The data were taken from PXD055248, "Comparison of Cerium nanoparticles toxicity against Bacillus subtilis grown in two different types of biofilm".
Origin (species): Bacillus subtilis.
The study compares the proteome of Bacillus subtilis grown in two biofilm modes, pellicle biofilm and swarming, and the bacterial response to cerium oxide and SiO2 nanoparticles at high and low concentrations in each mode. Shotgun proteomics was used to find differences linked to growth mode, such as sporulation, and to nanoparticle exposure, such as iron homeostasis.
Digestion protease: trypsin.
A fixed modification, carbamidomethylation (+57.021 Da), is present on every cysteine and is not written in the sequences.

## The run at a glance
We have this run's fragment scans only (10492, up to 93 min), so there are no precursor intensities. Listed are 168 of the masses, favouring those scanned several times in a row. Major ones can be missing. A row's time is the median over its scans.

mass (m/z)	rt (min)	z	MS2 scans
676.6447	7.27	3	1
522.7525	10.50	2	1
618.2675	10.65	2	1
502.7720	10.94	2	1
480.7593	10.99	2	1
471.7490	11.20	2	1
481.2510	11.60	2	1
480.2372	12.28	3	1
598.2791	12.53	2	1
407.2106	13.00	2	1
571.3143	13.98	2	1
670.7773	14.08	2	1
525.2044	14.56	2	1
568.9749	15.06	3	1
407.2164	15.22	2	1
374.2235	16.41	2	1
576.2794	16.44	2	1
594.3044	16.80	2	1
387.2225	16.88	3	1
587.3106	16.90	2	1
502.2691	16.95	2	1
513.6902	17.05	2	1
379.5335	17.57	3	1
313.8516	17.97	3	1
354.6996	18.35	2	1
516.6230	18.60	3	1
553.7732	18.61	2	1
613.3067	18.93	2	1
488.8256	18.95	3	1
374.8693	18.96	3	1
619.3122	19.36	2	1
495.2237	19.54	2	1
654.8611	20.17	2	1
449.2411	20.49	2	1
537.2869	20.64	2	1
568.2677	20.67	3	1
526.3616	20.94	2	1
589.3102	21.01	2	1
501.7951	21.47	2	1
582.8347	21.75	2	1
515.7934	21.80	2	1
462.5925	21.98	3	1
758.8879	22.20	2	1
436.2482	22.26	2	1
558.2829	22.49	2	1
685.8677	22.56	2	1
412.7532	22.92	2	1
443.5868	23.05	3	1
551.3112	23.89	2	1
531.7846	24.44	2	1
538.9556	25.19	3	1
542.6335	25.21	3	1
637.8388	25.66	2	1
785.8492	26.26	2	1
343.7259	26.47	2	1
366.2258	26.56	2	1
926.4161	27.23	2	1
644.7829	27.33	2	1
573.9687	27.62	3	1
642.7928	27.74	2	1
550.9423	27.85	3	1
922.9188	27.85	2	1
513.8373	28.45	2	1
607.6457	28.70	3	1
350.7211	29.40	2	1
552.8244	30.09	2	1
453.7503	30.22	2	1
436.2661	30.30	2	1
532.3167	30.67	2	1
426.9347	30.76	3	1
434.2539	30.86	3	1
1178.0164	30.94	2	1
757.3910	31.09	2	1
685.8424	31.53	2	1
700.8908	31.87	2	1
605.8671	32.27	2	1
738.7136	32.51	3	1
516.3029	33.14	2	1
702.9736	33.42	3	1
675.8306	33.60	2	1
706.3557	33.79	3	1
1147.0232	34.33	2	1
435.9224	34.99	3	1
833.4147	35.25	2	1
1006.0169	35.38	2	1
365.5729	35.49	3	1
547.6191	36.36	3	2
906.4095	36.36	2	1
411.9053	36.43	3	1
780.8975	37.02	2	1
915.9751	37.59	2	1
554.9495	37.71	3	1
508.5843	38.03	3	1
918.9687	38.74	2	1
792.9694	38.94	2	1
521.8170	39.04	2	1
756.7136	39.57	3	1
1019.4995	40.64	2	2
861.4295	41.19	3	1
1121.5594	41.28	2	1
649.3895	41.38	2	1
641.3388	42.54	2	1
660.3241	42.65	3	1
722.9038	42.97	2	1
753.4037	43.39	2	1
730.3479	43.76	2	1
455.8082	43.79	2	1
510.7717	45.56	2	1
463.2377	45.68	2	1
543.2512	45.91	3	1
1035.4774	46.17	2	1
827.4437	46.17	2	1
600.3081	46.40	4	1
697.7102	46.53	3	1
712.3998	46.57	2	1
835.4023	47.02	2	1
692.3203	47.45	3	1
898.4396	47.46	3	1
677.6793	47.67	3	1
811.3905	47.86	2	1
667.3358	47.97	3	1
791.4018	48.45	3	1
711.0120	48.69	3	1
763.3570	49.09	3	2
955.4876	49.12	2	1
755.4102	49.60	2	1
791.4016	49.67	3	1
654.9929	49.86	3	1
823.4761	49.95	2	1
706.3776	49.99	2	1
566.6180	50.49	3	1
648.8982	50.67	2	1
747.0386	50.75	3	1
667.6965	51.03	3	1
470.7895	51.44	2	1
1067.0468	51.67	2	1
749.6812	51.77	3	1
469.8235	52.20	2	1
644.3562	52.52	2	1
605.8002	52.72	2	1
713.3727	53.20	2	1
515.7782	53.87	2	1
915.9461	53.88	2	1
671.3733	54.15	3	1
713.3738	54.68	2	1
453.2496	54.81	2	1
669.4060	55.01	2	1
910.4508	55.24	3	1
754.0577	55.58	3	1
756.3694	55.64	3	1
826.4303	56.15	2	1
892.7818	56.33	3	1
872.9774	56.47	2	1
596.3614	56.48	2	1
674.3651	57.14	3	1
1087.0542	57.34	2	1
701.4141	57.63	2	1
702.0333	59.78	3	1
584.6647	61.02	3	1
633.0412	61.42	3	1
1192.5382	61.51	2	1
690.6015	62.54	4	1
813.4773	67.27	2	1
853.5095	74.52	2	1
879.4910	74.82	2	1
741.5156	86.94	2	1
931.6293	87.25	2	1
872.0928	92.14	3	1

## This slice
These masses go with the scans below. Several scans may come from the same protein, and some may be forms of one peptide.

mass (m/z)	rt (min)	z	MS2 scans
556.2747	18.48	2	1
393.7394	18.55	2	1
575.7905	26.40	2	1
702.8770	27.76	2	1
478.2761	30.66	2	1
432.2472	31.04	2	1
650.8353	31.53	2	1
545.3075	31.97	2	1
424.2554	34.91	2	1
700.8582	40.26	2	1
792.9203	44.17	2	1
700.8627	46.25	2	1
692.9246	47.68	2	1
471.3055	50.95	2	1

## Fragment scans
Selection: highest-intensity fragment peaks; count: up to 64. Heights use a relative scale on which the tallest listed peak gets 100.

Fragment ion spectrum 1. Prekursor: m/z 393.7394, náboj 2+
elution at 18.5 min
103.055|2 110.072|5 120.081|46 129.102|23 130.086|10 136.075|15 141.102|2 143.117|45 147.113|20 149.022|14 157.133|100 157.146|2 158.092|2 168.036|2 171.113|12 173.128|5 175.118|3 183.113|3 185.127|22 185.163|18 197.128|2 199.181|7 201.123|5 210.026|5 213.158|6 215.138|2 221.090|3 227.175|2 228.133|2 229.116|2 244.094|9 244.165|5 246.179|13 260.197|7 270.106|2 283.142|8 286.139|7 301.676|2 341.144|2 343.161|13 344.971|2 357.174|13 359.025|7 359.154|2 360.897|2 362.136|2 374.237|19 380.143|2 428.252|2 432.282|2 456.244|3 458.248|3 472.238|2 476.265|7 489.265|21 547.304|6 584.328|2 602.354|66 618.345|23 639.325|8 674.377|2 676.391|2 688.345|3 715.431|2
Fragment annotation: y1 at 147.113; y2 at 246.179; y4 at 374.237; y5 at 489.265; y6 at 602.354; y6++ at 301.676; y7 at 715.431; b2 at 185.127; y1-H2O at 129.102; y1-NH3 at 130.086; y5-NH3 at 472.238; a2 at 157.133; int AV-CO at 143.117; int AV at 171.113; int II-CO at 199.181; int ID-CO at 201.123; int II at 227.175; int GAV at 228.133; int ID at 229.116; int DGA at 244.094; int IDG at 286.139; int DGAV at 343.161; int IDGA at 357.174
Best hit: AIIDGAVK - 95%

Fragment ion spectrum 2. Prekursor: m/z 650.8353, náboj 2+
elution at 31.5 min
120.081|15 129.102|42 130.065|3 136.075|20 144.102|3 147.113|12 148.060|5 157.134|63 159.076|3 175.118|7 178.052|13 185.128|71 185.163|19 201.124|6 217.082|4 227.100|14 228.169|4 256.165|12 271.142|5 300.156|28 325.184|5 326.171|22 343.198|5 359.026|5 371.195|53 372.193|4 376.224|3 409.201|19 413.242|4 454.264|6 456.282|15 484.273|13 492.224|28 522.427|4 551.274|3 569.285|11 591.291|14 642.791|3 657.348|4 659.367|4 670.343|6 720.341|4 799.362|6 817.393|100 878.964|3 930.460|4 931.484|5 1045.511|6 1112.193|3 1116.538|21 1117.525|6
Fragment annotation: y1 at 148.060; y4 at 492.224; y5 at 591.291; y6 at 720.341; y7 at 817.393; y7++ at 409.201; y8 at 930.460; y9 at 1045.511; y10 at 1116.538; b2 at 185.128; b3 at 256.165; b4 at 371.195; b5 at 484.273; a2 at 157.134; a3 at 228.169; a4 at 343.198; a5 at 456.282; int DT at 217.082; int PE at 227.100; int LAD at 300.156; int DLP at 326.171; int PEVK at 454.264; int PEVKDT at 670.343
Best hit: ALADLPEVKDTE - 99%

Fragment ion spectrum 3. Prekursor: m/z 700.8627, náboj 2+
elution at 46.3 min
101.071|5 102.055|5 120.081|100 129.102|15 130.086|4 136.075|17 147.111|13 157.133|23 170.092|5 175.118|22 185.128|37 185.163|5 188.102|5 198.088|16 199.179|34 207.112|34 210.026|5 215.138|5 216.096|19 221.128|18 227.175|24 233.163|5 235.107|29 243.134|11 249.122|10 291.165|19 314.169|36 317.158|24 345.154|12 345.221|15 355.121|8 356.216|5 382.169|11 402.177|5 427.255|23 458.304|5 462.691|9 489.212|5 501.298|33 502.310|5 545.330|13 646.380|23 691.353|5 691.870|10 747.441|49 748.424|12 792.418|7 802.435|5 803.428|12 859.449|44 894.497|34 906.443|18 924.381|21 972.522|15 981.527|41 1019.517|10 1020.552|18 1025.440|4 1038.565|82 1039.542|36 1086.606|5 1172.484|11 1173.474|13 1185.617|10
Fragment annotation: y1 at 175.118; y3 at 345.221; y4 at 458.304; y5 at 545.330; y6 at 646.380; y8 at 894.497; y9 at 981.527; y11 at 1185.617; b3 at 216.096; y10-H2O at 1020.552; b3-H2O at 198.088; b4-H2O at 345.154; b5-H2O at 402.177; b6-H2O at 489.212; a3 at 188.102; int SF-CO at 207.112; int TF-CO at 221.128; int SF at 235.107; int TF at 249.122; imm. F at 120.081
Best hit: GGTFGSFTTSIGLR - 99%

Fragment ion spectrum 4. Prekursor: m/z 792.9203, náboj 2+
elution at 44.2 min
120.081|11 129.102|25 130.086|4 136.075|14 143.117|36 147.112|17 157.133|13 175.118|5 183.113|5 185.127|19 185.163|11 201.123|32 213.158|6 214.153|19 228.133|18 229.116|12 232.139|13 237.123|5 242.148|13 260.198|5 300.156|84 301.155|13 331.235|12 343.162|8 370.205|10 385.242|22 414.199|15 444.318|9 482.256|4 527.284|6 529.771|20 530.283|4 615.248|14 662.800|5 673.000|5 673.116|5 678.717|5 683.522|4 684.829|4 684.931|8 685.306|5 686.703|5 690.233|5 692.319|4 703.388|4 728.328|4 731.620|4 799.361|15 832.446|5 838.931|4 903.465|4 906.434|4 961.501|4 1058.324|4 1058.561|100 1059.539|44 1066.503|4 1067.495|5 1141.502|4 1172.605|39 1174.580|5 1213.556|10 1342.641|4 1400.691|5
Fragment annotation: y1 at 147.112; y2 at 260.198; y3 at 331.235; y4 at 444.318; y7 at 832.446; y8 at 961.501; y9 at 1058.561; y9++ at 529.771; y10 at 1172.605; y12 at 1400.691; b2 at 185.127; b3 at 300.156; b5 at 527.284; b10 at 1141.502; y1-H2O at 129.102; y1-NH3 at 130.086; a2 at 157.133; int VI-CO at 185.163; int DI-CO at 201.123; int VI at 213.158; int IN at 228.133; int DI at 229.116; int DIN at 343.162; int ADIN at 414.199; int PECEV at 615.248; int PECEVI at 728.328
Best hit: IADINPECEVIALK - 99%

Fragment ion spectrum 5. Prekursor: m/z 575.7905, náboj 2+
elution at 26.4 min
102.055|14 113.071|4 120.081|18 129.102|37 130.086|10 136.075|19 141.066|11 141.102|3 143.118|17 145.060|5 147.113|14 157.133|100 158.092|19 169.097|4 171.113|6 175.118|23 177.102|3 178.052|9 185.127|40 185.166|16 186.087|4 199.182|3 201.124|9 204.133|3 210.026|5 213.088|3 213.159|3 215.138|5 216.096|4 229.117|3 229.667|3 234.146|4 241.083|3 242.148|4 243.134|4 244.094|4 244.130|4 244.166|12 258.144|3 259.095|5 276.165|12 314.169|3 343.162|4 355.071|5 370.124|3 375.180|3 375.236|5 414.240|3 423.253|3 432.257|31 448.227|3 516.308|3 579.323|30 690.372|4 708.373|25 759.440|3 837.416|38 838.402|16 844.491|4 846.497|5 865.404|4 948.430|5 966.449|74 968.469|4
Fragment annotation: y1 at 175.118; y3 at 375.236; y4 at 432.257; y5 at 579.323; y6 at 708.373; y7 at 837.416; b2 at 243.134; b3 at 314.169; y1-NH3 at 158.092; y4-H2O at 414.240; a1 at 102.055; a2 at 215.138; int GIS at 258.144; imm. F at 120.081
Best hit: ELAEEFGISR - 95%

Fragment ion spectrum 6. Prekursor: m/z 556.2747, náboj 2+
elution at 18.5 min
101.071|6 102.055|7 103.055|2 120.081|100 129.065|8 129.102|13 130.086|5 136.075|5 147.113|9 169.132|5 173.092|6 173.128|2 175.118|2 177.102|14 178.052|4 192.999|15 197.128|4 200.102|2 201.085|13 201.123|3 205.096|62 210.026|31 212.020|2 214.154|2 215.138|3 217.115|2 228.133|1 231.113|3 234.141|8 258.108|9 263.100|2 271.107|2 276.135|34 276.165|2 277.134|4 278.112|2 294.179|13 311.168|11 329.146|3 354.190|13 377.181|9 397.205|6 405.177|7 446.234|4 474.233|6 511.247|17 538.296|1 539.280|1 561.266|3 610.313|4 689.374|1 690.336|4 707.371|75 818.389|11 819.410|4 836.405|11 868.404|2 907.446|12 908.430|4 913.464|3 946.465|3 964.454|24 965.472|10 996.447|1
Fragment annotation: y1 at 147.113; y2 at 234.141; y3 at 397.205; y4 at 511.247; y5 at 610.313; y6 at 707.371; y6++ at 354.190; y7 at 836.405; y8 at 907.446; y9 at 964.454; b2 at 205.096; b3 at 276.135; b4 at 405.177; y1-H2O at 129.102; y1-NH3 at 130.086; y2-NH3 at 217.115; y6-H2O at 689.374; y6-NH3 at 690.336; y7-H2O at 818.389; y9-H2O at 946.465; y9-NH3++ at 474.233; a2 at 177.102; a4 at 377.181; int GA-CO at 101.071; int GA at 129.065; int PV-CO at 169.132; int AE-CO at 173.092; int PV at 197.128; int AE at 201.085; int GAE at 258.108; int NY at 278.112; int PVN at 311.168; int PVNYS at 561.266; imm. E at 102.055; imm. F at 120.081; imm. Y at 136.075
Best hit: FGAEPVNYSK - 99%

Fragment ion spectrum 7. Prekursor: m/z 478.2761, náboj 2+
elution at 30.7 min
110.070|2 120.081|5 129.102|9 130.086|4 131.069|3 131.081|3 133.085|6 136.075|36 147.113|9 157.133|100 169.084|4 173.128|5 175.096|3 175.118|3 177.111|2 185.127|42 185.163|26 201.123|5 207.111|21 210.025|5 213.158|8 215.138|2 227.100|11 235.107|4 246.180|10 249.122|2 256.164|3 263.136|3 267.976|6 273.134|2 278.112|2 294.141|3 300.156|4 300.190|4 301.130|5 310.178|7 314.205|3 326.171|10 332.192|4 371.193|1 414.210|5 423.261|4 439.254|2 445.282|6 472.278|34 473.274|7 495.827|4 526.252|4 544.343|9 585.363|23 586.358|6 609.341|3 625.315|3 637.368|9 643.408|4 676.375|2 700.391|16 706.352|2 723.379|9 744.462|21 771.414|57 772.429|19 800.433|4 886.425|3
Compared with scan 2, the neutral mass is about 345.12 Da lighter. Shared peaks include scan 2's b2, b3 and b4. Moved by the same mass: scan 2's y5 to 246.180 (y2 here), y7 to 472.278 (y4 here), y9 to 700.391 (y6 here), y10 to 771.414 (y7 here).
Fragment annotation: y1 at 147.113; y2 at 246.180; y4 at 472.278; y5 at 585.363; y6 at 700.391; y7 at 771.414; b2 at 185.127; b3 at 256.164; b4 at 371.193; y1-H2O at 129.102; y1-NH3 at 130.086; a2 at 157.133; int LAD at 300.156; int DLP at 326.171; int LPEV at 439.254
Best hit: ALADLPEVK - 99%

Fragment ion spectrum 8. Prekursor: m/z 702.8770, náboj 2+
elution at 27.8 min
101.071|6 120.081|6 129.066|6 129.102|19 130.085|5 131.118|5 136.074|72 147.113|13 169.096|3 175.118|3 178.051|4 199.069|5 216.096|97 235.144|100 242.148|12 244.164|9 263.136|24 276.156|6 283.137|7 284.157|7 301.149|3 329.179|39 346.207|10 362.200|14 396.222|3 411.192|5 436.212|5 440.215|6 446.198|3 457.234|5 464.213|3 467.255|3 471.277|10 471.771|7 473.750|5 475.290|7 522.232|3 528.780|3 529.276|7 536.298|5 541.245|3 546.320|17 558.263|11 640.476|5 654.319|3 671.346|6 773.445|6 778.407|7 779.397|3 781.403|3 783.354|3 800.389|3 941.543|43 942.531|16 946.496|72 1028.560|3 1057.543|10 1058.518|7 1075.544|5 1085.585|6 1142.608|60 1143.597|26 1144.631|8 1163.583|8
Fragment annotation: y1 at 147.113; y4 at 362.200; y5 at 475.290; y6 at 546.320; y8 at 773.445; y10 at 941.543; y10++ at 471.277; y11 at 1028.560; y12 at 1085.585; y13 at 1142.608; b2 at 263.136; b5 at 464.213; y1-H2O at 129.102; y1-NH3 at 130.085; b5-H2O at 446.198; a2 at 235.144; a5 at 436.212; int PA at 169.096; int GSA at 216.096; int AIG at 242.148; int PAN at 283.137; int VGGS at 301.149; int AIGS at 329.179; int PANI at 396.222; int PANIA at 467.255; imm. Y at 136.074
Best hit: YVGGSPANIAIGSAK - 99%

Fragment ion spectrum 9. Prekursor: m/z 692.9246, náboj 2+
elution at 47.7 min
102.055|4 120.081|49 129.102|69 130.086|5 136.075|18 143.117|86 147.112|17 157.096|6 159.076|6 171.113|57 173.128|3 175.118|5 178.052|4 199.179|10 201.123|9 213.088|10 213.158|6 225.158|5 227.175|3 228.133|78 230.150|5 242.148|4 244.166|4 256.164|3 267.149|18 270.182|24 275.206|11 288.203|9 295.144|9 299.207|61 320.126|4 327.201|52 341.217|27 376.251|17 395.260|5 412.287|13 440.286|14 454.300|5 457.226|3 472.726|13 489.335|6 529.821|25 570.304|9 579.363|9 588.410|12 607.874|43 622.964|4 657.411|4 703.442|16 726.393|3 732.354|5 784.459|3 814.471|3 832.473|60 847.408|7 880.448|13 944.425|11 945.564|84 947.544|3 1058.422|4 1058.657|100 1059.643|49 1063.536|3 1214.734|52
Fragment annotation: y1 at 147.112; y2 at 275.206; y3 at 376.251; y4 at 489.335; y5 at 588.410; y6 at 703.442; y7 at 832.473; y8 at 945.564; y9 at 1058.657; y9++ at 529.821; y10++ at 579.363; y11 at 1214.734; y11++ at 607.874; y12++ at 657.411; b2 at 171.113; b3 at 228.133; b4 at 327.201; b5 at 440.286; y1-H2O at 129.102; y1-NH3 at 130.086; y7-H2O at 814.471; a2 at 143.117; a4 at 299.207; int VG at 157.096; int LI-CO at 199.179; int VL at 213.158; int LI at 227.175; int TK at 230.150; int VGV at 256.164; int GVL at 270.182; int IEDV at 457.226; imm. E at 102.055
Best hit: AVGVLIEDVLTKK - 99%

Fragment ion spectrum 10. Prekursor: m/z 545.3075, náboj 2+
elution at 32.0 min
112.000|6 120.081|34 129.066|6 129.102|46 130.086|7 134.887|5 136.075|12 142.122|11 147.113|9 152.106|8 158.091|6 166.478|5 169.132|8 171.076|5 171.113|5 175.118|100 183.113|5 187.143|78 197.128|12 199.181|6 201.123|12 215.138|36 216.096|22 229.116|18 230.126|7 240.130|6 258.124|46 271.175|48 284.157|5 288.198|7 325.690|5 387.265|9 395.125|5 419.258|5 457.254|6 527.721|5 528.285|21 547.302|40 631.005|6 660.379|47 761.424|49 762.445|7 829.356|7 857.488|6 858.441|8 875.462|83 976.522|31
Fragment annotation: y1 at 175.118; y3 at 387.265; y4 at 547.302; y5 at 660.379; y6 at 761.424; y7 at 875.462; y8 at 976.522; b2 at 215.138; y1-NH3 at 158.091; y7-NH3 at 858.441; b2-H2O at 197.128; a2 at 187.143; int TN at 216.096
Best hit: LTNTLCLVR - 99%

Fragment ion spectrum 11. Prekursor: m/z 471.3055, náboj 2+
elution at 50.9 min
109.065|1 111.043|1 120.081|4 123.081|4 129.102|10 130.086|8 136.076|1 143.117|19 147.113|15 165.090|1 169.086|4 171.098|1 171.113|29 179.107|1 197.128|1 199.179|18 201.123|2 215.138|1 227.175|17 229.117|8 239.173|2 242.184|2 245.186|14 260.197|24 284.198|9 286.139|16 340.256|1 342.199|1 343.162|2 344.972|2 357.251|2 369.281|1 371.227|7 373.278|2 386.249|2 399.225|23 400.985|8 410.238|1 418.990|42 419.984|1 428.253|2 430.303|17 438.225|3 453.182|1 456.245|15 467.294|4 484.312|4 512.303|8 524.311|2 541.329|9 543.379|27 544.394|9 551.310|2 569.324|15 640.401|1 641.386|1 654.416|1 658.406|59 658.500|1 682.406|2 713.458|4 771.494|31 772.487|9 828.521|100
Fragment annotation: y1 at 147.113; y2 at 260.197; y3 at 373.278; y4 at 430.303; y5 at 543.379; y6 at 658.406; y7 at 771.494; y7++ at 386.249; y8 at 828.521; b2 at 171.113; b3 at 284.198; b4 at 399.225; b5 at 512.303; b6 at 569.324; b7 at 682.406; y1-H2O at 129.102; y1-NH3 at 130.086; y2-H2O at 242.184; y6-H2O at 640.401; y6-NH3 at 641.386; b6-H2O at 551.310; a2 at 143.117; a4 at 371.227; a5 at 484.312; a6 at 541.329; a7 at 654.416; int II-CO at 199.179; int ID-CO at 201.123; int II at 227.175; int ID at 229.117; int GID at 286.139; int IDL at 342.199
Best hit: LGIDLGIIK - 99%

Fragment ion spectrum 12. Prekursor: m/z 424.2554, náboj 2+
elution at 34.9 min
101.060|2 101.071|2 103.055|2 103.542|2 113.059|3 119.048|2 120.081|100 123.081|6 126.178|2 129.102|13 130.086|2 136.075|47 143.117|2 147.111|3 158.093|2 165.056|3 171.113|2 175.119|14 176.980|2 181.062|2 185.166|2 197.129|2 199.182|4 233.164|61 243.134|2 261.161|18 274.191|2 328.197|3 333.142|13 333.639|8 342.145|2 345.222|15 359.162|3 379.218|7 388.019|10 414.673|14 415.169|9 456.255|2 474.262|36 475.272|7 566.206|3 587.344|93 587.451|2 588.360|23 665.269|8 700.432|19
Fragment annotation: y1 at 175.119; y2 at 274.191; y3 at 345.222; y4 at 474.262; y5 at 587.344; y6 at 700.432; b2 at 261.161; y1-NH3 at 158.093; y3-NH3 at 328.197; y4-H2O at 456.255; a2 at 233.164; int AV-CO at 143.117; int AV at 171.113; int IE at 243.134; imm. F at 120.081
Best hit: FLIEAVR - 99%

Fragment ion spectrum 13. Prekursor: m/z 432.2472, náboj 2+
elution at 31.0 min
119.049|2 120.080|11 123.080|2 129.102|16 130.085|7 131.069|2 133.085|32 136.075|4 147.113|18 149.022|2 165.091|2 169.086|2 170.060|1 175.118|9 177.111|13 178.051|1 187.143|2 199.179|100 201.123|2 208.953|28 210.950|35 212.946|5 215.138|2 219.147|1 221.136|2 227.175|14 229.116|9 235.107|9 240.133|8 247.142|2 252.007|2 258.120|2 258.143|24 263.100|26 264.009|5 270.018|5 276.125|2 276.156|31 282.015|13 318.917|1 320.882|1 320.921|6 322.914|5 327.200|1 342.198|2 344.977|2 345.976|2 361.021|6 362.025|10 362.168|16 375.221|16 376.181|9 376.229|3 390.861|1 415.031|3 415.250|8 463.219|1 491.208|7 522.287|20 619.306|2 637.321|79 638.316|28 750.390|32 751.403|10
Fragment annotation: y1 at 147.113; y2 at 276.156; y3 at 375.221; y4 at 522.287; y5 at 637.321; y6 at 750.390; b2 at 227.175; b3 at 342.198; y1-H2O at 129.102; y1-NH3 at 130.085; y2-H2O at 258.143; y5-H2O at 619.306; a2 at 199.179; int ID-CO at 201.123; int FV-CO at 219.147; int ID at 229.116; int DF-CO at 235.107; int FV at 247.142; int DF at 263.100; int DFV at 362.168; int DFVE at 491.208; imm. F at 120.080
Best hit: LIDFVEK - 99%

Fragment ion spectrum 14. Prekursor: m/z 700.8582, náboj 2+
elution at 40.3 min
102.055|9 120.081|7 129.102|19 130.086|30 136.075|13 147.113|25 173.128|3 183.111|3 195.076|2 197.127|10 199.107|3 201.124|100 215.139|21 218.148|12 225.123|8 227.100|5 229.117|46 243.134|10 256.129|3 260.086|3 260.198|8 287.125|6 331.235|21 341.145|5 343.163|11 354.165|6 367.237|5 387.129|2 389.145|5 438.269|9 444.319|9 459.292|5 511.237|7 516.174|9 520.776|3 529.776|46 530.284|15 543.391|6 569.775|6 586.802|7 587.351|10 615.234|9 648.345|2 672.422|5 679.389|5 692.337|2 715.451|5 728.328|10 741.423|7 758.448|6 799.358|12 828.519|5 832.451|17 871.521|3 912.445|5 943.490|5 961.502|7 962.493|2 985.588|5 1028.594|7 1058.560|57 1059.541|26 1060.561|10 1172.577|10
Compared with scan 4, this peptide measures about 184.12 Da lighter. Recurring here: scan 4's y1, y2, y3, y4, y7, y8, y9 and y9++. Moved by the same mass: that scan's b5 to 343.163 (b3 here).
Fragment annotation: y1 at 147.113; y2 at 260.198; y3 at 331.235; y4 at 444.319; y5 at 543.391; y6 at 672.422; y7 at 832.451; y8 at 961.502; y9 at 1058.560; y9++ at 529.776; y10 at 1172.577; y10++ at 586.802; b2 at 229.117; b3 at 343.163; y1-H2O at 129.102; y1-NH3 at 130.086; y8-H2O at 943.490; y9-H2O++ at 520.776; a2 at 201.124; parent-NH3++ at 692.337; int NPE at 341.145; int PECE at 516.174; int PECEVI at 728.328; imm. E at 102.055
Best hit: DINPECEVIALK - 99%

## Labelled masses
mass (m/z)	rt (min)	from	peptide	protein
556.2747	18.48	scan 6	FGAEPVNYSK	glpD
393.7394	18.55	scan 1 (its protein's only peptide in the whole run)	AIIDGAVK	racX (rests on one peptide)
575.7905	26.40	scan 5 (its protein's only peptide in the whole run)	ELAEEFGISR	HTH gntR-type domain-containing protein (A0AAP1ECH8) (rests on one peptide)
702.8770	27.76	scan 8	YVGGSPANIAIGSAK	iolC
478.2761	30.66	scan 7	ALADLPEVK	yitW
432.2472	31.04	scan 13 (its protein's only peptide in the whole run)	LIDFVEK	yfmG (rests on one peptide)
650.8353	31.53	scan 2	ALADLPEVKDTE	yitW
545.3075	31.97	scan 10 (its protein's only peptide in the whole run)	LTNTLCLVR	Uncharacterized protein (A0A2I7T519) (rests on one peptide)
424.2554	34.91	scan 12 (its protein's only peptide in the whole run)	FLIEAVR	gltC (rests on one peptide)
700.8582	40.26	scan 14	DINPECEVIALK	tcdA
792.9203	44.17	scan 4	IADINPECEVIALK	tcdA
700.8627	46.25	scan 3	GGTFGSFTTSIGLR	glpD
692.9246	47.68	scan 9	AVGVLIEDVLTKK	glpD
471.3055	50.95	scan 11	LGIDLGIIK	mcsB

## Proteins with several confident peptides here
- Scans 2 and 7: 2 peptides of Fe-S protein maturation auxiliary factor YitW (yitW, P70949). These scans cover residues 66-77 of its 102 residues.
- Scans 3, 6 and 9: 3 peptides of Aerobic glycerol-3-phosphate dehydrogenase (glpD, P18158). These scans cover residues 113-126, 187-196 and 207-219 of its 555 residues.
- Scans 4 and 14: 2 peptides of tRNA threonylcarbamoyladenosine dehydratase (tcdA, O32037). These scans cover residues 85-98 of its 254 residues.